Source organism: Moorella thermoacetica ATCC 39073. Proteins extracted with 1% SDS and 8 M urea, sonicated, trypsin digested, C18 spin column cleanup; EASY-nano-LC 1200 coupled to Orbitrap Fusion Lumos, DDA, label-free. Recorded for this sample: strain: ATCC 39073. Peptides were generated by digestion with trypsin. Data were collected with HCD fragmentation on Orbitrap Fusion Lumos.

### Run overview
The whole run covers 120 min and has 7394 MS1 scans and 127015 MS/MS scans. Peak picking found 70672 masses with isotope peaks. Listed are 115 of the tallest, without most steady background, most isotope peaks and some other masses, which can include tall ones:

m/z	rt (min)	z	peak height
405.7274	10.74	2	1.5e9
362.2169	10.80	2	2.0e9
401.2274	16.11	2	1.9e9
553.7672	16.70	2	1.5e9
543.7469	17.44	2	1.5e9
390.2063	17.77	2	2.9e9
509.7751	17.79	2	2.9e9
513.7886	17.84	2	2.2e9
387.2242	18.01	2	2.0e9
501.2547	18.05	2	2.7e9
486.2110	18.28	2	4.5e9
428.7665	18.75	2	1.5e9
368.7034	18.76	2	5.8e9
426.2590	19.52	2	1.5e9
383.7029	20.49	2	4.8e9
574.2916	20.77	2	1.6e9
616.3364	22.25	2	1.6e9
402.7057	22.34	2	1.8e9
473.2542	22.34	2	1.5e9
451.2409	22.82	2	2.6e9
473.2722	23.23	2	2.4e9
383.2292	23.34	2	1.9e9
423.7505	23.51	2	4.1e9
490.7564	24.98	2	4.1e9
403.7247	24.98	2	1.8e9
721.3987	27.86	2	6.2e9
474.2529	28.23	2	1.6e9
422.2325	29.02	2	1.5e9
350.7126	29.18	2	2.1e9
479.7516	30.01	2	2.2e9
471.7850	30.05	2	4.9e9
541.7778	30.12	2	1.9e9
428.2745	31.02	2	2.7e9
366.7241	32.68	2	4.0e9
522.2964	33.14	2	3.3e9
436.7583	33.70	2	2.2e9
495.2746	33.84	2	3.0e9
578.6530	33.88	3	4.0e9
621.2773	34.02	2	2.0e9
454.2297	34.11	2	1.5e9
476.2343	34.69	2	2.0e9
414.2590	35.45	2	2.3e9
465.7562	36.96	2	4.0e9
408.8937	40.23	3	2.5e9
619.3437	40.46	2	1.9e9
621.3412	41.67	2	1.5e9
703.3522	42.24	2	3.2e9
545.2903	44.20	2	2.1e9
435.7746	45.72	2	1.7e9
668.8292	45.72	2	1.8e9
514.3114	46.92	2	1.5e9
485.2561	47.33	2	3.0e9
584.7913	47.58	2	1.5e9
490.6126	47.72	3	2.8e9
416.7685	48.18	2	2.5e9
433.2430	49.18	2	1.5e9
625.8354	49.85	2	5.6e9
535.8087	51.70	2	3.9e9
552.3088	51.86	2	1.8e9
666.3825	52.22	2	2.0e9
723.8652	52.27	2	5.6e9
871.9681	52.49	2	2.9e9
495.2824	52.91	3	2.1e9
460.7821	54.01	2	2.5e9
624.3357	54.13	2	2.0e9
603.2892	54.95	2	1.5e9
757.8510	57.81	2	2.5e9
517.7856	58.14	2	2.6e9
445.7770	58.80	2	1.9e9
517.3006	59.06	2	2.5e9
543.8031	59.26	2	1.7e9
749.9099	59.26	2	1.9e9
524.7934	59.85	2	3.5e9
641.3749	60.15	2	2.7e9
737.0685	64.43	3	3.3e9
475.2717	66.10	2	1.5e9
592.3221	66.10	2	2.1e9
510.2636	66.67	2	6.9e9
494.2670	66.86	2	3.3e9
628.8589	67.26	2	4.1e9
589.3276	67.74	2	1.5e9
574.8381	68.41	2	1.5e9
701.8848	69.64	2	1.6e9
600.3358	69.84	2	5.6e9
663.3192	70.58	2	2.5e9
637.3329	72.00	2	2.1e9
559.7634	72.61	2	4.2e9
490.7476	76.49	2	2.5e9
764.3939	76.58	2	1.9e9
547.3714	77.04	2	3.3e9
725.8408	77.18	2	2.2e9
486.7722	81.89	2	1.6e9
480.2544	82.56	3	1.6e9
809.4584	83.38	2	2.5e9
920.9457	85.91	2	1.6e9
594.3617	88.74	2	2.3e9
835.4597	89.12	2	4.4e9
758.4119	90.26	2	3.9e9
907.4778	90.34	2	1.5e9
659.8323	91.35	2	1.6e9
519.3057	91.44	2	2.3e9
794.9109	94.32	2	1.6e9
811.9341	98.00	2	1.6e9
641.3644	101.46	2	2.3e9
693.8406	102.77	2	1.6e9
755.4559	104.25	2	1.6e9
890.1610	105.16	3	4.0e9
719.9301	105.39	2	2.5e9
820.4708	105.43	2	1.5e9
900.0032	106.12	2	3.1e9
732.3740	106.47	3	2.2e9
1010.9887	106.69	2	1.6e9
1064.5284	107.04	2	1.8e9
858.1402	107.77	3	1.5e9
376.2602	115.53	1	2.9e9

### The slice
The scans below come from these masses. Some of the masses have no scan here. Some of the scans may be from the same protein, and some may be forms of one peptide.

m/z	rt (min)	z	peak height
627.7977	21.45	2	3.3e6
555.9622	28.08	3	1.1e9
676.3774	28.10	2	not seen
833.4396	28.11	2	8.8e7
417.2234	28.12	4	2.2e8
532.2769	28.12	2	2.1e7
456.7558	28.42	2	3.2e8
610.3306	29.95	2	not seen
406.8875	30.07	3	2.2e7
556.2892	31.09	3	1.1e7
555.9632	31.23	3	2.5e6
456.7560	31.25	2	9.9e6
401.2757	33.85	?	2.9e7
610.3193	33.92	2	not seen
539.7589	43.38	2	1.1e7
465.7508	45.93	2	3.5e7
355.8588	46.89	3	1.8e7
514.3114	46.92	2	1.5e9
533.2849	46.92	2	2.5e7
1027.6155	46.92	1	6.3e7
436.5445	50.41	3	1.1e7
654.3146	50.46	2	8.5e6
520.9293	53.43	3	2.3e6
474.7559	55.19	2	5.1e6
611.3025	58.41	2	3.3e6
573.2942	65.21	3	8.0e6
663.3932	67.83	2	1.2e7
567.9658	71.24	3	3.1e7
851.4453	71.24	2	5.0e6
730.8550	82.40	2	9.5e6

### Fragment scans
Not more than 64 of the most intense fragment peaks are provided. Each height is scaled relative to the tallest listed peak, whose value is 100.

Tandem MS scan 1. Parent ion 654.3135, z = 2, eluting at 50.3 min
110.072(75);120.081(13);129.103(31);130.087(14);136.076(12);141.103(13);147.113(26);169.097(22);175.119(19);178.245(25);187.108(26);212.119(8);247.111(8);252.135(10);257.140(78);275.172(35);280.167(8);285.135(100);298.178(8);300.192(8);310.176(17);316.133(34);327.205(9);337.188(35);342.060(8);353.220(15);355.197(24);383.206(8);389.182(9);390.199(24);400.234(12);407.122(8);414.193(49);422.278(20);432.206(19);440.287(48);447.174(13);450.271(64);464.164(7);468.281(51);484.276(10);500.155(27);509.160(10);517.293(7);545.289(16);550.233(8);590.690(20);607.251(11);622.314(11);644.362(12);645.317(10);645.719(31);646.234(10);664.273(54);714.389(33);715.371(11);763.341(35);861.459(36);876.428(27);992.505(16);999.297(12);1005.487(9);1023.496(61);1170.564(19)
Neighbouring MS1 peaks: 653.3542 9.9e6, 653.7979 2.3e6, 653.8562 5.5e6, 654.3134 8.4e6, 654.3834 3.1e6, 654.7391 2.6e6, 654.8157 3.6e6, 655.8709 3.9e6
Ions assigned: 147.113 -> y1; 275.172 -> y3; 390.199 -> y4; 550.233 -> y5; 607.251 -> y6; 664.273 -> y7; 763.341 -> y8; 876.428 -> y9; 1023.496 -> y10; 1170.564 -> y11; 285.135 -> b2; 432.206 -> b3; 545.289 -> b4; 644.362 -> b5; 129.103 -> y1-H2O; 130.087 -> y1-NH3; 1005.487 -> y10-H2O; 414.193 -> b3-H2O; 257.140 -> a2; 517.293 -> a4; 645.317 -> prec-H2O 2+; 327.205 -> internal LVGG; 110.072 -> immonium H; 120.081 -> immonium F
Assignment: HFFLVGGC(+57.02)DGAK
Confidence in the match: secure
Runners-up: nothing close

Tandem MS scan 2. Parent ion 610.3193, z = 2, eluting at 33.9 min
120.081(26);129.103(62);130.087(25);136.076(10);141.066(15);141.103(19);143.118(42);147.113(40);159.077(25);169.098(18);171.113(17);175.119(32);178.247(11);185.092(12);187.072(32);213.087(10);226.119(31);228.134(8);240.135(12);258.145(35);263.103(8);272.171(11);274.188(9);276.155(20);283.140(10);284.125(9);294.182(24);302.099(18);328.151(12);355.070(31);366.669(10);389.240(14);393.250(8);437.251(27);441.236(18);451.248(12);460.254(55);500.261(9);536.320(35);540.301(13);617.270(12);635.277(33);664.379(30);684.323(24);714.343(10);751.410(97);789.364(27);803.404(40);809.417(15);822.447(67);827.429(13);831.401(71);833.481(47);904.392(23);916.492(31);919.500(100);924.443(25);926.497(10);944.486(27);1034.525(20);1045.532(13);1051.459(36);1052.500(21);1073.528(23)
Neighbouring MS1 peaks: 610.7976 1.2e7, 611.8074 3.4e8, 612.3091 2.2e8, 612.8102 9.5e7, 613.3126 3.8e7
Ions assigned: 147.113 -> y1; 276.155 -> y2; 389.240 -> y3; 833.481 -> y7; 635.277 -> b5; 366.669 -> b6 2+; 831.401 -> b7; 944.486 -> b8; 1073.528 -> b9; 129.103 -> y1-H2O; 130.087 -> y1-NH3; 258.145 -> y2-H2O; 617.270 -> b5-H2O; 803.404 -> a7; 916.492 -> a8; 1045.532 -> a9; 120.081 -> immonium F
Assignment: N(+0.98)RDFTPVIEK
Confidence in the match: probable
Runners-up: nothing close

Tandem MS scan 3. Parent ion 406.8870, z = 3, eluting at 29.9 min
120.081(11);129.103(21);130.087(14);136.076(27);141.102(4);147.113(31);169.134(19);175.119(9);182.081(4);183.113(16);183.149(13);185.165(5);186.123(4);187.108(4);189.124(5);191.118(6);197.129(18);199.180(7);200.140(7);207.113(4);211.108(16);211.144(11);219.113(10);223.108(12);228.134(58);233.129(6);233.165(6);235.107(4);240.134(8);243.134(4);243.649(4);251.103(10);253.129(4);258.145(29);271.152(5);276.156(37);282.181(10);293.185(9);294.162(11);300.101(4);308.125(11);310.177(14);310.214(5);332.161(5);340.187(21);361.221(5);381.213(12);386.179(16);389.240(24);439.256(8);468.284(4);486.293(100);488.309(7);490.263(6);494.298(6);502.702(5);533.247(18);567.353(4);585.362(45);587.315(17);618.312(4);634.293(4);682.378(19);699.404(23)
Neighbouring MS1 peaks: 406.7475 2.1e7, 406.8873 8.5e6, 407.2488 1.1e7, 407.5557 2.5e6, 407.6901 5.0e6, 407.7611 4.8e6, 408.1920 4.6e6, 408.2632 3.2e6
Compared with scan 2, the neutral mass is about 0.98 Da lighter. Shared peaks include scan 2's y1, y2 and y3. Moved by the same mass: that scan's b5 to 634.293.
Ions assigned: 147.113 -> y1; 276.156 -> y2; 389.240 -> y3; 488.309 -> y4; 585.362 -> y5; 293.185 -> y5 2+; 271.152 -> b2; 386.179 -> b3; 533.247 -> b4; 634.293 -> b5; 129.103 -> y1-H2O; 130.087 -> y1-NH3; 258.145 -> y2-H2O; 567.353 -> y5-H2O; 310.214 -> internal PVI; 439.256 -> internal PVIE; 120.081 -> immonium F
Assignment: NRDFTPVIEK
Confidence in the match: secure
Runners-up: nothing close

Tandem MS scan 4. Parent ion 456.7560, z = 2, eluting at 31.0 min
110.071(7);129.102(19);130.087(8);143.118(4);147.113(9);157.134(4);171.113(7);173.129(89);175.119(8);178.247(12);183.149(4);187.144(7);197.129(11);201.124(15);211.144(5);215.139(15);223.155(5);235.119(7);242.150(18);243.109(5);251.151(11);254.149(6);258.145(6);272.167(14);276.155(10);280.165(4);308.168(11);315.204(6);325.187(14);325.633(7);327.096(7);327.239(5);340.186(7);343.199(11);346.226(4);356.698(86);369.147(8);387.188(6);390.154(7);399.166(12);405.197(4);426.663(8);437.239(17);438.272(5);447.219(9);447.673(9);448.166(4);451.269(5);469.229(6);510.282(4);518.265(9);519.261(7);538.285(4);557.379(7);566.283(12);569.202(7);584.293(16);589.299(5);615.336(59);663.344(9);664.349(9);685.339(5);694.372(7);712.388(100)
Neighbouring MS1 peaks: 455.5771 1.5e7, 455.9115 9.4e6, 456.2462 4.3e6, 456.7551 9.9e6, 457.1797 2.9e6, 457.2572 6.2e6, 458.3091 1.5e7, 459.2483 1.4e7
Ions assigned: 147.113 -> y1; 276.155 -> y2; 405.197 -> y3; 615.336 -> y5; 308.168 -> y5 2+; 712.388 -> y6; 356.698 -> y6 2+; 201.124 -> b2; 129.102 -> y1-H2O; 130.087 -> y1-NH3; 258.145 -> y2-H2O; 387.188 -> y3-H2O; 694.372 -> y6-H2O; 280.165 -> b3-H2O; 173.129 -> a2; 183.149 -> internal LP-CO; 211.144 -> internal LP; 340.186 -> internal PLE; 437.239 -> internal PPLE; 469.229 -> internal PLEE; 566.283 -> internal PPLEE
Assignment: SLPPLEEK
Confidence in the match: secure
Runners-up: nothing close

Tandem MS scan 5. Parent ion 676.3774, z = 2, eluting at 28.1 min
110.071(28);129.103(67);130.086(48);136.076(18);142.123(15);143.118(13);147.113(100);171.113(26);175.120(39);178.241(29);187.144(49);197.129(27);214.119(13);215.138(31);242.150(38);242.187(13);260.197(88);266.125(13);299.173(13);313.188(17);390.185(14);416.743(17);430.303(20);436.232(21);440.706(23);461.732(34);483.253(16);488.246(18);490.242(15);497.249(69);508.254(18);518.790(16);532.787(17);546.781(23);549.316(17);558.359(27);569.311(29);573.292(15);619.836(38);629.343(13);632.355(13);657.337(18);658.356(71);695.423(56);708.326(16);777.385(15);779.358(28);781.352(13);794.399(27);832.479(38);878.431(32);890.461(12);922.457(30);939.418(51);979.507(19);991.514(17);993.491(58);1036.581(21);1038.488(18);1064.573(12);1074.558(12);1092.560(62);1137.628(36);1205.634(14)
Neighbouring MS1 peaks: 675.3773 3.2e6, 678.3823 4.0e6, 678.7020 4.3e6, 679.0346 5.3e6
Ions assigned: 147.113 -> y1; 260.197 -> y2; 430.303 -> y4; 558.359 -> y5; 695.423 -> y6; 832.479 -> y7; 416.743 -> y7 2+; 1036.581 -> y9; 518.790 -> y9 2+; 1137.628 -> y10; 569.311 -> y10 2+; 619.836 -> y11 2+; 215.138 -> b2; 657.337 -> b6; 794.399 -> b7; 922.457 -> b8; 461.732 -> b8 2+; 993.491 -> b9; 497.249 -> b9 2+; 1092.560 -> b10; 546.781 -> b10 2+; 1205.634 -> b11; 129.103 -> y1-H2O; 130.086 -> y1-NH3; 242.187 -> y2-H2O; 197.129 -> b2-H2O; 488.246 -> b9-H2O 2+; 1074.558 -> b10-H2O; 187.144 -> a2; 629.343 -> a6; 143.118 -> internal AV-CO; 171.113 -> internal AV; 266.125 -> internal HQ; 299.173 -> internal QAV; 436.232 -> internal HQAV; 110.071 -> immonium H
Assignment: LTTGFHHQAVLK
Confidence in the match: secure
Runners-up: nothing close

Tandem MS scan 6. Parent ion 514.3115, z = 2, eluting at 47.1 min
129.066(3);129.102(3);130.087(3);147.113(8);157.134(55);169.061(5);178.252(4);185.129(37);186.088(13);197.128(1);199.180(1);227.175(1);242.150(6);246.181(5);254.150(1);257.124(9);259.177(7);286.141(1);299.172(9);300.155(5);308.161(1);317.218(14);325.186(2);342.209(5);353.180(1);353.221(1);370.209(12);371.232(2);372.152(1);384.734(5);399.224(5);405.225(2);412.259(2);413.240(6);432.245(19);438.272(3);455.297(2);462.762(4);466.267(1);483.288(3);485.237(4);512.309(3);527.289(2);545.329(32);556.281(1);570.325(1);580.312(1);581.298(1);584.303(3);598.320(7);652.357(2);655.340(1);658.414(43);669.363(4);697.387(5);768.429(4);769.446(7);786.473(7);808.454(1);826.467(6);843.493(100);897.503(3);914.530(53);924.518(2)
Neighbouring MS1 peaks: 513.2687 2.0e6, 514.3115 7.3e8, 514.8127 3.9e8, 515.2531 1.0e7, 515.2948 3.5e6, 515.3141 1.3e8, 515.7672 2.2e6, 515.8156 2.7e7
Ions assigned: 147.113 -> y1; 246.181 -> y2; 317.218 -> y3; 432.245 -> y4; 545.329 -> y5; 658.414 -> y6; 786.473 -> y7; 843.493 -> y8; 914.530 -> y9; 185.129 -> b2; 242.150 -> b3; 370.209 -> b4; 483.288 -> b5; 129.102 -> y1-H2O; 130.087 -> y1-NH3; 769.446 -> y7-NH3; 384.734 -> y7-H2O 2+; 826.467 -> y8-NH3; 897.503 -> y9-NH3; 353.180 -> b4-NH3; 466.267 -> b5-NH3; 157.134 -> a2; 455.297 -> a5; 129.066 -> internal AG; 186.088 -> internal GQ; 199.180 -> internal II-CO; 227.175 -> internal II; 257.124 -> internal AGQ; 286.141 -> internal DAV; 299.172 -> internal GQI; 300.155 -> internal IDA; 399.224 -> internal IDAV; 412.259 -> internal GQII; 413.240 -> internal IIDA
Assignment: LAGQIIDAVK
Confidence in the match: secure
Runners-up: nothing close

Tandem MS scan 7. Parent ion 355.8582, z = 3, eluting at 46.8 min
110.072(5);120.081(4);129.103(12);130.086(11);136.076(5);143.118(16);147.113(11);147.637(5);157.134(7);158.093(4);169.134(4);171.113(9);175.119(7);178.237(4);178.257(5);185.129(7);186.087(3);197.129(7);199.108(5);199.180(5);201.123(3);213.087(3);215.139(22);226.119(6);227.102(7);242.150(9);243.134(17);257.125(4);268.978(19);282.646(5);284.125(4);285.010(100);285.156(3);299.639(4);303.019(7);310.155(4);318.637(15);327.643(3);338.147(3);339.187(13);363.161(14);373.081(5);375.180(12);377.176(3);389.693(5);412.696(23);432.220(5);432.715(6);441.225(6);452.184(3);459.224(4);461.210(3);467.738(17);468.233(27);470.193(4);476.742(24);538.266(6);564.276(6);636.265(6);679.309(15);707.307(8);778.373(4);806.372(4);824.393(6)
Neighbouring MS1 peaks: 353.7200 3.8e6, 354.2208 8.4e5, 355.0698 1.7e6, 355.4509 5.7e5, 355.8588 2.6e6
Compared with scan 6, this peptide measures about 37.94 Da heavier. The peaks in common include that scan's b2, b3 and y1. Moved by the same mass: scan 6's y4 to 470.193.
Ions assigned: 147.113 -> y1; 470.193 -> y4; 441.225 -> y8 2+; 476.742 -> y9 2+; 185.129 -> b2; 242.150 -> b3; 129.103 -> y1-H2O; 130.086 -> y1-NH3; 452.184 -> y4-H2O; 432.220 -> y8-H2O 2+; 432.715 -> y8-NH3 2+; 467.738 -> y9-H2O 2+; 468.233 -> y9-NH3 2+; 157.134 -> a2; 257.125 -> internal AGQ
Assignment: LAGQIIDAVK with a calcium ion in place of two protons (+37.947 Da); the site is not settled
Confidence in the match: probable
Runners-up: nothing close

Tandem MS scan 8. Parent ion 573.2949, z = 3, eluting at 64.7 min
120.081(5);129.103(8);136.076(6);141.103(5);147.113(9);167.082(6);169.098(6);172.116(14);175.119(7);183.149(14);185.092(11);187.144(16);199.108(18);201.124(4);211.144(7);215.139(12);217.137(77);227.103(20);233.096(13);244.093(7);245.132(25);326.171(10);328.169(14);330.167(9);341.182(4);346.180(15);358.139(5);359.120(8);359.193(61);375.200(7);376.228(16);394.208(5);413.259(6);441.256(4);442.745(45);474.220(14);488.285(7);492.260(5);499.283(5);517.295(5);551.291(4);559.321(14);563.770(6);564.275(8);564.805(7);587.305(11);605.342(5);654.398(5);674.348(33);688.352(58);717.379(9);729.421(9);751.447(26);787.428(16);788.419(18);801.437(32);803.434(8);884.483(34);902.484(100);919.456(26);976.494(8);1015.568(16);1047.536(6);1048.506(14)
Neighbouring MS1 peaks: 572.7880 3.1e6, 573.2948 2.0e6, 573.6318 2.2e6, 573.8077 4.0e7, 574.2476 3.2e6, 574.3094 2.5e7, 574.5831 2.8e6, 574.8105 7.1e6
Ions assigned: 147.113 -> y1; 654.398 -> y6; 751.447 -> y7; 376.228 -> y7 2+; 129.103 -> y1-H2O; 488.285 -> y10-NH3 2+; 120.081 -> immonium F
Assignment: M(+15.99)FTC(+57.02)GIAGLPGVTHIK
Confidence in the match: uncertain
Runners-up: nothing close
Further peaks fit a co-eluting peptide: MLTITIDPDK/2 at m/z 573.81, with 245.132 -> b2; 346.180 -> b3; 359.193 -> y3; 474.220 -> y4; 587.305 -> y5; 688.352 -> y6; 788.419 -> b7; 801.437 -> y7; 902.484 -> y8; 1015.568 -> y9

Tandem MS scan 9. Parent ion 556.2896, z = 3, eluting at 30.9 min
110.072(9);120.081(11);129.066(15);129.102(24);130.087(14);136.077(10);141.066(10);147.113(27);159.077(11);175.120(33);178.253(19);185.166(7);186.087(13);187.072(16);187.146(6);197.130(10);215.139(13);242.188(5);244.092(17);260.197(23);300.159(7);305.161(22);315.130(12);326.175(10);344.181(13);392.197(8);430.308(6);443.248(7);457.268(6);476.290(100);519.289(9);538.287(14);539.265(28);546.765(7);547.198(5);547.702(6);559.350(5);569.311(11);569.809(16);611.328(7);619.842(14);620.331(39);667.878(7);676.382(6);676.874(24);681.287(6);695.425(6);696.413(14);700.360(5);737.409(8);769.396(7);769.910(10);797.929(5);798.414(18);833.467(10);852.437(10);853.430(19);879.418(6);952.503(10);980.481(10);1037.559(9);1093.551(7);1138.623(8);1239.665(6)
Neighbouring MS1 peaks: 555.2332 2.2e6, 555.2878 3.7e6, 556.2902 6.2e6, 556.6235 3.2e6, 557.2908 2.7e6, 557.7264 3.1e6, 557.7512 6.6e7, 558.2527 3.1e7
Relative to scan 5, this peptide measures about 315.11 Da heavier. The peaks in common include scan 5's y1, y2 and y4.
Ions assigned: 147.113 -> y1; 260.197 -> y2; 430.308 -> y4; 559.350 -> y5; 696.413 -> y6; 833.467 -> y7; 1037.559 -> y9; 519.289 -> y9 2+; 1138.623 -> y10; 569.809 -> y10 2+; 1239.665 -> y11; 620.331 -> y11 2+; 676.874 -> y12 2+; 769.910 -> y14 2+; 798.414 -> y15 2+; 129.066 -> b2; 186.087 -> b3; 315.130 -> b4; 129.102 -> y1-H2O; 130.087 -> y1-NH3; 242.188 -> y2-H2O; 611.328 -> y11-H2O 2+; 667.878 -> y12-H2O 2+; 244.092 -> internal GGE; 300.159 -> internal GEL; 110.072 -> immonium H; 120.081 -> immonium F
Assignment: AGGELTTGFHHQ(+0.98)AVLK
Confidence in the match: secure
Runners-up: nothing close

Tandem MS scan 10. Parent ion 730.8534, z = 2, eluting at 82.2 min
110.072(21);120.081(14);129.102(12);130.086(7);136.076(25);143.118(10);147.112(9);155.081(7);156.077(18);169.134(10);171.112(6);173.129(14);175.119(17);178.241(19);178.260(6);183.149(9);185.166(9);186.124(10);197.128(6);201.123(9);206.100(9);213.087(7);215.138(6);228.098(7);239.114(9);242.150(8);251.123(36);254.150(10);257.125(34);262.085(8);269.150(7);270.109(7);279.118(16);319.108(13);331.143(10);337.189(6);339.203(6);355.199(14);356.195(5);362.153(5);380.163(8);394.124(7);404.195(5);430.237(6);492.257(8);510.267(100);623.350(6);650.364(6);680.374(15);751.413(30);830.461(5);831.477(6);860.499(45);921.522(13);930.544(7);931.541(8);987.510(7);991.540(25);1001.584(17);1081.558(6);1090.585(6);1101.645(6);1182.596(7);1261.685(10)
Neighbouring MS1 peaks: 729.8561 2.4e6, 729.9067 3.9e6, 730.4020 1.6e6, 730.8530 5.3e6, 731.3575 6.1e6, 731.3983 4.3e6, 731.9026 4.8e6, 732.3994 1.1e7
Ions assigned: 156.077 -> y1; 257.125 -> y2; 356.195 -> y3; 510.267 -> y5; 623.350 -> y6; 680.374 -> y7; 751.413 -> y8; 921.522 -> y10; 1081.558 -> y11; 1182.596 -> y12; 279.118 -> b2; 380.163 -> b3; 239.114 -> y2-H2O; 492.257 -> y5-H2O; 362.153 -> b3-H2O; 251.123 -> a2; 143.118 -> internal GI-CO; 155.081 -> internal PG; 171.112 -> internal GI; 173.129 -> internal VT-CO; 201.123 -> internal VT; 242.150 -> internal GIA; 254.150 -> internal PGV; 262.085 -> internal TC(+57.02); 319.108 -> internal TC(+57.02)G; 331.143 -> internal C(+57.02)GI; 339.203 -> internal AGLP; 355.199 -> internal PGVT; 110.072 -> immonium H; 120.081 -> immonium F
Assignment: MFTC(+57.02)GIAGLPGVTH
Confidence in the match: secure
Runners-up: nothing close

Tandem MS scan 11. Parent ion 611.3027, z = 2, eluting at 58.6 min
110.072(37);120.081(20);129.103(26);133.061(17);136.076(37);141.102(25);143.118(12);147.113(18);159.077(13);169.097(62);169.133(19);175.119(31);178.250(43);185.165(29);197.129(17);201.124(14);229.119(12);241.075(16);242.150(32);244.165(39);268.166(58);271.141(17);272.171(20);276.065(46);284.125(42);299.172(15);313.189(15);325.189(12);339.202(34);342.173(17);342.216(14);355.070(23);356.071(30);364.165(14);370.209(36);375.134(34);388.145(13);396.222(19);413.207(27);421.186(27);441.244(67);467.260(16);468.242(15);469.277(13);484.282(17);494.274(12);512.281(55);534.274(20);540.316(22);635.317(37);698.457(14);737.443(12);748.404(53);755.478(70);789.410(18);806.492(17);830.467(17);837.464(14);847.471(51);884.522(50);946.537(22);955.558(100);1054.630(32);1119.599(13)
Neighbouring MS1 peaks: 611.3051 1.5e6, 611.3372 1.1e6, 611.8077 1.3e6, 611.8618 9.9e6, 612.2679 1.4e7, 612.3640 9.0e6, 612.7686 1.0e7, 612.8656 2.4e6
Ions assigned: 147.113 -> y1; 364.165 -> y3; 421.186 -> y4; 534.274 -> y5; 635.317 -> y6; 748.404 -> y7; 847.471 -> y8; 946.537 -> y9; 276.065 -> b2; 375.134 -> b3; 129.103 -> y1-H2O
Assignment: DC(+57.02)VVLTLGC(+57.02)GK
Confidence in the match: secure
Runners-up: nothing close

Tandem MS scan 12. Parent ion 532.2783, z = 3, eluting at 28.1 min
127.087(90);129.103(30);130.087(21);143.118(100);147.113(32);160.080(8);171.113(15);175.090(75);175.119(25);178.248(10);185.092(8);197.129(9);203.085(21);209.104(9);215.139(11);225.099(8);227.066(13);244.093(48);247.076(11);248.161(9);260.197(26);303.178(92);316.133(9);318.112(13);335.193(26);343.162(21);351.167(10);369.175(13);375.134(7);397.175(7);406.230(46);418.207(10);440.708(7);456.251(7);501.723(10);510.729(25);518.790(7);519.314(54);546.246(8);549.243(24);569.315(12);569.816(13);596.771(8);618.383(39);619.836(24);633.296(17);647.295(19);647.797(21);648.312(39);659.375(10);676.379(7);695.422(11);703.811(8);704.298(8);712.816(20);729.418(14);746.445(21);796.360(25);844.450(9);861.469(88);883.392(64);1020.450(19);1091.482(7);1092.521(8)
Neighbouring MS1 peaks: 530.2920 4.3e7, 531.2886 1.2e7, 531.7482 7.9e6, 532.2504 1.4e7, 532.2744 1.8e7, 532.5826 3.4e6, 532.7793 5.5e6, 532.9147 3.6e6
Compared with scan 5, this peptide measures about 243.07 Da heavier. Recurring here: that scan's y1, y2, y6, y9 2+, y10 2+ and y11 2+.
Ions assigned: 147.113 -> y1; 260.197 -> y2; 695.422 -> y6; 518.790 -> y9 2+; 569.315 -> y10 2+; 619.836 -> y11 2+; 676.379 -> y12 2+; 244.093 -> b3; 129.103 -> y1-H2O; 130.087 -> y1-NH3; 569.816 -> y10 2+ 13C
Assignment: GGELTTGFHHQAVLK
Confidence in the match: probable
Runners-up: nothing close

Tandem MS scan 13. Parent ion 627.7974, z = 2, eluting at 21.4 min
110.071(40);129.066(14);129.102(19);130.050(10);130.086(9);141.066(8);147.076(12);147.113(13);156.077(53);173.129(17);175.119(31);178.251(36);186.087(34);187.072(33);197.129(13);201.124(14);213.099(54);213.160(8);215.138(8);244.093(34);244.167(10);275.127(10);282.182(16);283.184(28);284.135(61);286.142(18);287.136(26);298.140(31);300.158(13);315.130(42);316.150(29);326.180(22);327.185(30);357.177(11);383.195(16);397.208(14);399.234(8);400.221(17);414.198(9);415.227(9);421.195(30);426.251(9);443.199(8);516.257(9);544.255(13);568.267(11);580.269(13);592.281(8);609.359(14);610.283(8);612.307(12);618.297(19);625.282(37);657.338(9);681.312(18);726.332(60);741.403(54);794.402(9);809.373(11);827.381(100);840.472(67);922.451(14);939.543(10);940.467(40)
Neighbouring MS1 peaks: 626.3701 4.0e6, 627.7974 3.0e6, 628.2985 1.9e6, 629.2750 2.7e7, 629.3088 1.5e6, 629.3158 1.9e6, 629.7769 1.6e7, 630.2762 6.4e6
Against scan 9, the neutral mass is about 412.27 Da lighter. Recurring here: that scan's b2, b3 and b4. Moved by the same mass, divided by the ion's charge: that scan's y7 to 421.195 (y3 here), y9 to 625.282 (y5 here), y11 to 827.381 (y7 here), y11 2+ to 414.198 (y7 2+ here), y15 2+ to 592.281 (y11 2+ here).
Ions assigned: 147.076 -> y1; 284.135 -> y2; 421.195 -> y3; 568.267 -> y4; 625.282 -> y5; 726.332 -> y6; 827.381 -> y7; 414.198 -> y7 2+; 940.467 -> y8; 592.281 -> y11 2+; 129.066 -> b2; 186.087 -> b3; 315.130 -> b4; 130.050 -> y1-NH3; 809.373 -> y7-H2O; 922.451 -> y8-H2O; 612.307 -> b7-H2O; 287.136 -> a4; 244.093 -> internal GGE; 300.158 -> internal GEL; 357.177 -> internal GGEL; 110.071 -> immonium H
Assignment: AGGELTTGFHHQ
Confidence in the match: secure
Runners-up: nothing close

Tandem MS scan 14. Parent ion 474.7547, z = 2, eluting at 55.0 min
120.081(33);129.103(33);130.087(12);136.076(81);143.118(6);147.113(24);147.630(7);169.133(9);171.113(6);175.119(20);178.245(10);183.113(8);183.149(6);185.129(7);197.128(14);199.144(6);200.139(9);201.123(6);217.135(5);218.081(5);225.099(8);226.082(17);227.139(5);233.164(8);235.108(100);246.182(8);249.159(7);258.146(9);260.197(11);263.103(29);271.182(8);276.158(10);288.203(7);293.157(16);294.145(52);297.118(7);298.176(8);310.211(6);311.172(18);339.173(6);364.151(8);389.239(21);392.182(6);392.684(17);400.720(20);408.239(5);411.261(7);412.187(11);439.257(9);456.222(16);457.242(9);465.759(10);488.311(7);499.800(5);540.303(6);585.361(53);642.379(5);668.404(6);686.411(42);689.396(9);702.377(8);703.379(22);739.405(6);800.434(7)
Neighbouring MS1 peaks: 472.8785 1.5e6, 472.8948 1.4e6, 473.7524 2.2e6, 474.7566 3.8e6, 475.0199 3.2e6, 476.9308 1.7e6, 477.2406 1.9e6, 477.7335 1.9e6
Compared with scan 3, this peptide measures about 270.14 Da lighter. Shared peaks include scan 3's y1, y2, y3, y4 and y5. Moved by the same mass: scan 3's b4 to 263.103 (b2 here), b5 to 364.151 (b3 here).
Ions assigned: 147.113 -> y1; 276.158 -> y2; 389.239 -> y3; 488.311 -> y4; 585.361 -> y5; 686.411 -> y6; 263.103 -> b2; 364.151 -> b3; 129.103 -> y1-H2O; 130.087 -> y1-NH3; 258.146 -> y2-H2O; 668.404 -> y6-H2O; 408.239 -> y7-H2O 2+; 235.108 -> a2; 298.176 -> internal TPV; 310.211 -> internal PVI; 411.261 -> internal TPVI; 439.257 -> internal PVIE; 120.081 -> immonium F
Assignment: DFTPVIEK
Confidence in the match: secure
Runners-up: nothing close

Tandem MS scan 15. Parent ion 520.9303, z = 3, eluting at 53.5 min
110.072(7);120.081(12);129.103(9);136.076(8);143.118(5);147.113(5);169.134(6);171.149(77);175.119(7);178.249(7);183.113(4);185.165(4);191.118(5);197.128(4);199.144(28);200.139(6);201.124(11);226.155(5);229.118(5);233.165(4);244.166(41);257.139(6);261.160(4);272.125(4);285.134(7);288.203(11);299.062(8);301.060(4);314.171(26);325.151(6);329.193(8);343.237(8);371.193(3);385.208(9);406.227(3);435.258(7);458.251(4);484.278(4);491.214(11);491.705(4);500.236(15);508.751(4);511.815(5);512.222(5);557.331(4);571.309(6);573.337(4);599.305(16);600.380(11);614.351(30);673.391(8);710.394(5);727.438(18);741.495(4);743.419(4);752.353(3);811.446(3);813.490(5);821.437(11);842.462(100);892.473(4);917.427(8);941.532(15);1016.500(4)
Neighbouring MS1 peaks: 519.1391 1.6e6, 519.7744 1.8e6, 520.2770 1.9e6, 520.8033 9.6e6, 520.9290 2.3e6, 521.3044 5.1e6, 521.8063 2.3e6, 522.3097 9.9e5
Ions assigned: 175.119 -> y1; 329.193 -> y3; 917.427 -> y10; 1016.500 -> y11; 508.751 -> y11 2+; 285.134 -> b2; 500.236 -> y11-NH3 2+; 257.139 -> a2; 110.072 -> immonium H; 120.081 -> immonium F
Assignment: HFFLVGGCDGAKPGR
Confidence in the match: outside chance
Runners-up: nothing close

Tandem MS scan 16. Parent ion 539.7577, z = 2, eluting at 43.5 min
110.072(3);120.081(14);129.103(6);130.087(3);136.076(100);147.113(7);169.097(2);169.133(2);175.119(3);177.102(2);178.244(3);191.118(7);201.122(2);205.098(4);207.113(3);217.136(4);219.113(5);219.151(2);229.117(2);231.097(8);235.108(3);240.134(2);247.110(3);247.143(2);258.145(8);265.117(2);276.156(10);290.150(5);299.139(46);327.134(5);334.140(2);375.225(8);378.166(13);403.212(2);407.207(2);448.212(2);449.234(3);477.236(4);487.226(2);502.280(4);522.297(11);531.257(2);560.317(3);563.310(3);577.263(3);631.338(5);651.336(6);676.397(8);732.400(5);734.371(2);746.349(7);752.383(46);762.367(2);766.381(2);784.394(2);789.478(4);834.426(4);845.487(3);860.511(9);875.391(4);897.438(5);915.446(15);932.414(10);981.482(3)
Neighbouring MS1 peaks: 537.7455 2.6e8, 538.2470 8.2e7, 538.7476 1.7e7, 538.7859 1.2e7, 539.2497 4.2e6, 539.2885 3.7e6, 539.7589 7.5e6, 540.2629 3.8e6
Ions assigned: 147.113 -> y1; 276.156 -> y2; 375.225 -> y3; 522.297 -> y4; 651.336 -> y5; 752.383 -> y6; 915.446 -> y7; 327.134 -> b2; 932.414 -> b7; 129.103 -> y1-H2O; 130.087 -> y1-NH3; 258.145 -> y2-H2O; 734.371 -> y6-H2O; 897.438 -> y7-H2O; 299.139 -> a2; 201.122 -> internal VE-CO; 219.151 -> internal FV-CO; 229.117 -> internal VE; 231.097 -> internal TE; 247.110 -> internal YT-H2O; 247.143 -> internal FV; 265.117 -> internal YT; 378.166 -> internal TEF; 477.236 -> internal TEFV; 120.081 -> immonium F; 136.076 -> immonium Y
Assignment: YYTEFVEK
Confidence in the match: secure
Runners-up: nothing close

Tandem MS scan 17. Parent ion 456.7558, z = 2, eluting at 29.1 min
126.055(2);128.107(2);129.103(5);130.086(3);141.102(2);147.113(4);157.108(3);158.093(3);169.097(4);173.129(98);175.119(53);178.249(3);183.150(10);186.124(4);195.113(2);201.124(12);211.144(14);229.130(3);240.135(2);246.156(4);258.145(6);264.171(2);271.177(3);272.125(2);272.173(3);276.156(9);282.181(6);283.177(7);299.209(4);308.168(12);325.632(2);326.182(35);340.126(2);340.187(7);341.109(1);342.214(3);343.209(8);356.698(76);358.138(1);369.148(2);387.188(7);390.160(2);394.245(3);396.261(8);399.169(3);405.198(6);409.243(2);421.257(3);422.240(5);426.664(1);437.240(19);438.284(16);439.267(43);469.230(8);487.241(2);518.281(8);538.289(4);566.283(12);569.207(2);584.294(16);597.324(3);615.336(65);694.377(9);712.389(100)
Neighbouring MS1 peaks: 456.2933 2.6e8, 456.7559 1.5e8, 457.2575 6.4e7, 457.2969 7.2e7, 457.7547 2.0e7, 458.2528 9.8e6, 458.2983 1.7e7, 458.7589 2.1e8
Same precursor as scan 4, but 2 min earlier. Shared peaks include that scan's b2, y1, y2, y3, y5, y5 2+, y6 and y6 2+.
Ions assigned: 147.113 -> y1; 276.156 -> y2; 405.198 -> y3; 518.281 -> y4; 615.336 -> y5; 308.168 -> y5 2+; 712.389 -> y6; 356.698 -> y6 2+; 201.124 -> b2; 129.103 -> y1-H2O; 130.086 -> y1-NH3; 258.145 -> y2-H2O; 387.188 -> y3-H2O; 597.324 -> y5-H2O; 694.377 -> y6-H2O; 173.129 -> a2; 183.150 -> internal LP-CO; 195.113 -> internal PP; 211.144 -> internal LP; 340.187 -> internal PLE; 437.240 -> internal PPLE; 469.230 -> internal PLEE; 566.283 -> internal PPLEE
Assignment: SLPPLEEK
Confidence in the match: secure
Runners-up: nothing close

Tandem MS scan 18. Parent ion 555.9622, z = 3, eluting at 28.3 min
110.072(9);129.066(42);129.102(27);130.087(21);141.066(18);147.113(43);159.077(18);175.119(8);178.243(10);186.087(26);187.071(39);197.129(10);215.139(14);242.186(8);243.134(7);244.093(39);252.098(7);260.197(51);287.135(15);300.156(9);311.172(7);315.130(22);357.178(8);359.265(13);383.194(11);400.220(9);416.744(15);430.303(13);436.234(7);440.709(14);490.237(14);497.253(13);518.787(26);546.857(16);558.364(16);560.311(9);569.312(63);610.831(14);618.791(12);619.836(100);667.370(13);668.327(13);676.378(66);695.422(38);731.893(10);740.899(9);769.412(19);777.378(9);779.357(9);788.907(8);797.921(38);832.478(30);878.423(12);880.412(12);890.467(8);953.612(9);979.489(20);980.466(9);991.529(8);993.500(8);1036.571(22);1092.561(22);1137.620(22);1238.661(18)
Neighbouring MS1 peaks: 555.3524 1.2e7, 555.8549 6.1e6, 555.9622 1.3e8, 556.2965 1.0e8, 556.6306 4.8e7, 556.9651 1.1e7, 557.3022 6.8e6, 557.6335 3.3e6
Compared with scan 9, the neutral mass is about 0.98 Da lighter. Shared peaks include that scan's b2, b3, b4, y1, y2 and y4. Shifted by that mass, divided by the ion's charge: that scan's y5 to 558.364, y6 to 695.422, y7 to 832.478, y9 to 1036.571, y9 2+ to 518.787.
Ions assigned: 147.113 -> y1; 260.197 -> y2; 359.265 -> y3; 430.303 -> y4; 558.364 -> y5; 695.422 -> y6; 832.478 -> y7; 416.744 -> y7 2+; 1036.571 -> y9; 518.787 -> y9 2+; 1137.620 -> y10; 569.312 -> y10 2+; 1238.661 -> y11; 619.836 -> y11 2+; 676.378 -> y12 2+; 740.899 -> y13 2+; 769.412 -> y14 2+; 797.921 -> y15 2+; 129.066 -> b2; 186.087 -> b3; 315.130 -> b4; 618.791 -> b12 2+; 129.102 -> y1-H2O; 130.087 -> y1-NH3; 242.186 -> y2-H2O; 560.311 -> y10-H2O 2+; 610.831 -> y11-H2O 2+; 667.370 -> y12-H2O 2+; 731.893 -> y13-H2O 2+; 287.135 -> a4; 141.066 -> internal TG-H2O; 159.077 -> internal TG; 187.071 -> internal GE; 197.129 -> internal LT-H2O; 215.139 -> internal LT; 243.134 -> internal EL; 244.093 -> internal GGE; 300.156 -> internal GEL; 357.178 -> internal GGEL; 436.234 -> internal HQAV; 110.072 -> immonium H
Assignment: AGGELTTGFHHQAVLK
Confidence in the match: secure
Runners-up: nothing close

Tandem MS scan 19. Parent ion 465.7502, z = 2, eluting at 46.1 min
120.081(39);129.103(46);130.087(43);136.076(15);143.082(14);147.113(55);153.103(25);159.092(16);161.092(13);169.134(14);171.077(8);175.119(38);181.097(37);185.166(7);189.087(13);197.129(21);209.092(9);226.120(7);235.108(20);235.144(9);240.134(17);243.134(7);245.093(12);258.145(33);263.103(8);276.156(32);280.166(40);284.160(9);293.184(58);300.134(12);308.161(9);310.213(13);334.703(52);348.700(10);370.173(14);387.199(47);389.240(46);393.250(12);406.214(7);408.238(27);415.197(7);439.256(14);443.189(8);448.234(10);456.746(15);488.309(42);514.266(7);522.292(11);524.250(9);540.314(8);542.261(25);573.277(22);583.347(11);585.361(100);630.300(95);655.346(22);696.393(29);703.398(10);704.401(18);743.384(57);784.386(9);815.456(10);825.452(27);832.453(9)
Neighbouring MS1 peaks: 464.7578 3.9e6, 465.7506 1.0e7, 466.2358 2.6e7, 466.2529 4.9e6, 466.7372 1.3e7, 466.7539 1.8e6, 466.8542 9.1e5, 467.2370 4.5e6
Relative to scan 14, this peptide measures about 18.01 Da lighter. Recurring here: that scan's b2, y1, y2, y3, y4 and y5.
Ions assigned: 147.113 -> y1; 276.156 -> y2; 389.240 -> y3; 488.309 -> y4; 585.361 -> y5; 293.184 -> y5 2+; 334.703 -> y6 2+; 408.238 -> y7 2+; 263.103 -> b2; 443.189 -> b4; 542.261 -> b5; 655.346 -> b6; 784.386 -> b7; 129.103 -> y1-H2O; 130.087 -> y1-NH3; 258.145 -> y2-H2O; 245.093 -> b2-H2O; 524.250 -> b5-H2O; 235.108 -> a2; 415.197 -> a4; 514.266 -> a5; 456.746 -> prec-H2O 2+; 153.103 -> internal T(-18.01)P-CO; 169.134 -> internal PV-CO; 181.097 -> internal T(-18.01)P; 197.129 -> internal PV; 243.134 -> internal IE; 280.166 -> internal T(-18.01)PV; 310.213 -> internal PVI; 393.250 -> internal T(-18.01)PVI; 439.256 -> internal PVIE; 120.081 -> immonium F
Assignment: DFT(-18.01)PVIEK
Confidence in the match: probable
Runners-up: nothing close

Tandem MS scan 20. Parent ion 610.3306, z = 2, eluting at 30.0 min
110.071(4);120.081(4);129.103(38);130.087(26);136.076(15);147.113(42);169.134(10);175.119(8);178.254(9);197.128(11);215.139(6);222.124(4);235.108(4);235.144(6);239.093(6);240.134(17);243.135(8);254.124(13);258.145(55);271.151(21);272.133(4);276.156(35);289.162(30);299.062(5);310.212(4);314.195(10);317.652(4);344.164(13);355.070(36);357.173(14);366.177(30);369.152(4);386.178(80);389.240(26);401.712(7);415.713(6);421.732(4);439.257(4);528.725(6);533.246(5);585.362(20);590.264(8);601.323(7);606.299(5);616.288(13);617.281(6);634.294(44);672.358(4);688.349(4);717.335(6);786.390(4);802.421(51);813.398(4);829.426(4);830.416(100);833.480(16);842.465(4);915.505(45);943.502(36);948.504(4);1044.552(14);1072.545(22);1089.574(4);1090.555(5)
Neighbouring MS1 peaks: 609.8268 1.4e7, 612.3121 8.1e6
Ions assigned: 147.113 -> y1; 276.156 -> y2; 389.240 -> y3; 585.362 -> y5; 833.480 -> y7; 948.504 -> y8; 271.151 -> b2; 386.178 -> b3; 533.246 -> b4; 634.294 -> b5; 317.652 -> b5 2+; 366.177 -> b6 2+; 830.416 -> b7; 415.713 -> b7 2+; 943.502 -> b8; 1072.545 -> b9; 129.103 -> y1-H2O; 130.087 -> y1-NH3; 258.145 -> y2-H2O; 254.124 -> b2-NH3; 369.152 -> b3-NH3; 616.288 -> b5-H2O; 357.173 -> b6-H2O 2+; 606.299 -> a5; 802.421 -> a7; 915.505 -> a8; 1044.552 -> a9; 169.134 -> internal PV-CO; 197.128 -> internal PV; 215.139 -> internal IE-CO; 243.135 -> internal IE; 272.133 -> internal RD; 310.212 -> internal PVI; 439.257 -> internal PVIE; 120.081 -> immonium F
Assignment: NRDFTPVIEK isolated at M+1
Confidence in the match: secure
Runners-up: nothing close

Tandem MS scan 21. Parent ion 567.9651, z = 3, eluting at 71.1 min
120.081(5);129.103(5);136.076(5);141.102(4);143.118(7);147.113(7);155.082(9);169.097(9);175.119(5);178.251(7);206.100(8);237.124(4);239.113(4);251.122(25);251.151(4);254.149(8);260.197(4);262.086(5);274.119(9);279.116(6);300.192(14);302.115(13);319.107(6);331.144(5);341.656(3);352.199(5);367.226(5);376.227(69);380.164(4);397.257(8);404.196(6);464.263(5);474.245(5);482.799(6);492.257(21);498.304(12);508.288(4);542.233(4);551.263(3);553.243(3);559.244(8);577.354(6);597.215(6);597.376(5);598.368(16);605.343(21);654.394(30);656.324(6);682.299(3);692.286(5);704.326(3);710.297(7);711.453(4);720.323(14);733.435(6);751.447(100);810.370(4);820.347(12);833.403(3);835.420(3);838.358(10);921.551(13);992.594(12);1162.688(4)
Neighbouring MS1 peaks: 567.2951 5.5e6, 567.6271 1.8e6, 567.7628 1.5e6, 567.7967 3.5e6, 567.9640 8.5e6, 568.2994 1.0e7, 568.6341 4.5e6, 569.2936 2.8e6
Relative to scan 10, the neutral mass is about 241.18 Da heavier. Recurring here: that scan's b2 and b3. Moved by the same mass: scan 10's y1 to 397.257 (y3 here), y2 to 498.304 (y4 here), y3 to 597.376 (y5 here), y5 to 751.447 (y7 here), y7 to 921.551 (y9 here).
Ions assigned: 147.113 -> y1; 260.197 -> y2; 397.257 -> y3; 498.304 -> y4; 597.376 -> y5; 654.394 -> y6; 751.447 -> y7; 376.227 -> y7 2+; 921.551 -> y9; 992.594 -> y10; 1162.688 -> y12; 279.116 -> b2; 380.164 -> b3; 597.215 -> b5; 710.297 -> b6; 838.358 -> b8; 129.103 -> y1-H2O; 733.435 -> y7-H2O; 692.286 -> b6-H2O; 820.347 -> b8-H2O; 251.122 -> a2; 810.370 -> a8; 155.082 -> internal PG; 239.113 -> internal TH; 251.151 -> internal HI; 254.149 -> internal PGV; 262.086 -> internal TC(+57.02); 319.107 -> internal TC(+57.02)G; 331.144 -> internal C(+57.02)GI; 352.199 -> internal THI; 492.257 -> internal PGVTH; 605.343 -> internal PGVTHI; 120.081 -> immonium F
Assignment: MFTC(+57.02)GIAGLPGVTHIK
Confidence in the match: secure
Runners-up: nothing close

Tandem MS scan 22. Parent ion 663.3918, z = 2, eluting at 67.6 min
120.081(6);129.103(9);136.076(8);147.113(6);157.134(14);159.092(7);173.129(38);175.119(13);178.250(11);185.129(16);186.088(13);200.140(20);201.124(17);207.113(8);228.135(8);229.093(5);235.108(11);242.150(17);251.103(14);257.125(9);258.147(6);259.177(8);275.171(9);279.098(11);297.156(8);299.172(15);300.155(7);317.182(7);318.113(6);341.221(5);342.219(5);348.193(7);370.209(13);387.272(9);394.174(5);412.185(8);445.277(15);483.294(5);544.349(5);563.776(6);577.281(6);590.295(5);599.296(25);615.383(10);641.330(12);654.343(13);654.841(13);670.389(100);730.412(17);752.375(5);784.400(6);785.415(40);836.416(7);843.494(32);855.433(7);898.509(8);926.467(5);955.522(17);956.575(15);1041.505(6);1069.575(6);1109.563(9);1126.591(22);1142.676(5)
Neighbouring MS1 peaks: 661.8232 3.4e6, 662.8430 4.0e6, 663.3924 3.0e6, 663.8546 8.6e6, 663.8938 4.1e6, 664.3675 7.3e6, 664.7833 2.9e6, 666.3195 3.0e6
Relative to scan 6, the neutral mass is about 298.16 Da heavier. Shared peaks include scan 6's b2, b3, b4, b5 and y1. Moved by the same mass: scan 6's y2 to 544.349 (y5 here), y3 to 615.383 (y6 here), y4 to 730.412 (y7 here), y5 to 843.494 (y8 here), y6 to 956.575 (y9 here).
Ions assigned: 147.113 -> y1; 275.171 -> y3; 445.277 -> y4; 544.349 -> y5; 615.383 -> y6; 730.412 -> y7; 843.494 -> y8; 956.575 -> y9; 185.129 -> b2; 242.150 -> b3; 370.209 -> b4; 483.294 -> b5; 129.103 -> y1-H2O; 258.147 -> y3-NH3; 157.134 -> a2; 257.125 -> internal AGQ; 299.172 -> internal GQI; 300.155 -> internal IDA; 341.221 -> internal AVK(+42.01)
Assignment: LAGQIIDAVK(+42.01)AGK
Confidence in the match: probable
Runners-up: nothing close

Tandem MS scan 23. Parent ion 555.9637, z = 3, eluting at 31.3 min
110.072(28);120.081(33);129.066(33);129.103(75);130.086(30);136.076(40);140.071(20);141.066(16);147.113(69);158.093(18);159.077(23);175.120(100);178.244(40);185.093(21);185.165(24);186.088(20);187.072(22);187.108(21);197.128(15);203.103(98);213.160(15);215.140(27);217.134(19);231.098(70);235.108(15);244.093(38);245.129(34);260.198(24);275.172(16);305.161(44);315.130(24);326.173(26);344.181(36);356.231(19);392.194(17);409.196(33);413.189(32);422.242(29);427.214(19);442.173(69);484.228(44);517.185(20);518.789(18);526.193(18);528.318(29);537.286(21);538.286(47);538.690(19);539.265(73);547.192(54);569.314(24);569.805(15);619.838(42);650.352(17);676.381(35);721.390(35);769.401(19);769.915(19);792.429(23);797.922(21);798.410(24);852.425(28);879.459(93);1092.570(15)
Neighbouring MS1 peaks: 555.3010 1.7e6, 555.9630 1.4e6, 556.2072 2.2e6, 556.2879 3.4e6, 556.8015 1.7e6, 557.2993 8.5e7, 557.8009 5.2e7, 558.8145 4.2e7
Same precursor as scan 18, but 3 min later. The peaks in common include scan 18's b4, y1, y2, y9 2+, y10 2+, y11 2+, y12 2+ and y15 2+.
Ions assigned: 147.113 -> y1; 260.198 -> y2; 518.789 -> y9 2+; 569.314 -> y10 2+; 619.838 -> y11 2+; 676.381 -> y12 2+; 797.922 -> y15 2+; 129.066 -> b2; 186.088 -> b3; 315.130 -> b4; 129.103 -> y1-H2O; 130.086 -> y1-NH3; 158.093 -> a3; 244.093 -> internal GGE; 326.173 -> internal ELT-H2O; 344.181 -> internal ELT; 110.072 -> immonium H; 120.081 -> immonium F
Assignment: AGGELTTGFHHQAVLK
Confidence in the match: secure
Runners-up: nothing close

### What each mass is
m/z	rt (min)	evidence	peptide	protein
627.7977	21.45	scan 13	AGGELTTGFHHQ	hcp
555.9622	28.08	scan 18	AGGELTTGFHHQAVLK	hcp
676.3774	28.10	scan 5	LTTGFHHQAVLK	hcp
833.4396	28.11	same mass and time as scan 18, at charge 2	AGGELTTGFHHQAVLK	hcp
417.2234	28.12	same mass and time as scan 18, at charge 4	AGGELTTGFHHQAVLK	hcp
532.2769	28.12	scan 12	GGELTTGFHHQAVLK	hcp
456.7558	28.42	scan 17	SLPPLEEK	hcp
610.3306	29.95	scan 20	NRDFTPVIEK isolated at M+1	hcp
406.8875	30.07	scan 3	NRDFTPVIEK	hcp
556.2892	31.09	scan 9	AGGELTTGFHHQ(+0.98)AVLK	hcp
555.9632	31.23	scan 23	AGGELTTGFHHQAVLK	hcp
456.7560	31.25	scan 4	SLPPLEEK	hcp
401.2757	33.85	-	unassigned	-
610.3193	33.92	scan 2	N(+0.98)RDFTPVIEK	hcp
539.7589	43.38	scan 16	YYTEFVEK	hcp
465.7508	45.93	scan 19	DFT(-18.01)PVIEK	hcp
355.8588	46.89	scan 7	LAGQIIDAVK with a calcium ion in place of two protons (+37.947 Da); the site is not settled	hcp
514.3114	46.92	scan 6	LAGQIIDAVK	hcp
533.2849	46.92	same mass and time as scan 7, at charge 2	LAGQIIDAVK plus a calcium ion in place of two protons (+37.947 Da), site not determined	hcp
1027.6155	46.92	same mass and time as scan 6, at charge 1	LAGQIIDAVK	hcp
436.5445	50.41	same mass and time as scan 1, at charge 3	HFFLVGGC(+57.02)DGAK	hcp
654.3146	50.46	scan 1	HFFLVGGC(+57.02)DGAK	hcp
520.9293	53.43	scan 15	HFFLVGGCDGAKPGR (only a guess)	hcp, if the peptide is right
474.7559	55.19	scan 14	DFTPVIEK	hcp
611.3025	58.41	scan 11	DC(+57.02)VVLTLGC(+57.02)GK	hcp
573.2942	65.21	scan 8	M(+15.99)FTC(+57.02)GIAGLPGVTHIK (uncertain)	hcp, if the peptide is right
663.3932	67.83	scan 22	LAGQIIDAVK(+42.01)AGK	hcp
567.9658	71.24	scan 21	MFTC(+57.02)GIAGLPGVTHIK	hcp
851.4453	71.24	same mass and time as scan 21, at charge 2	MFTC(+57.02)GIAGLPGVTHIK	hcp
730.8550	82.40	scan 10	MFTC(+57.02)GIAGLPGVTH	hcp

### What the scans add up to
- Scans 1, 2, 3, 4, 5, 6, 7, 9, 10, 11, 12, 13, 14, 16, 17, 18, 19, 20, 21, 22 and 23: 14 peptides of Hydroxylamine reductase (hcp, Q2RM63). These scans cover residues 209-234, 237-273, 276-287, 292-299 and 303-313 of its 427 residues. Scans 8 and 15 may belong here too.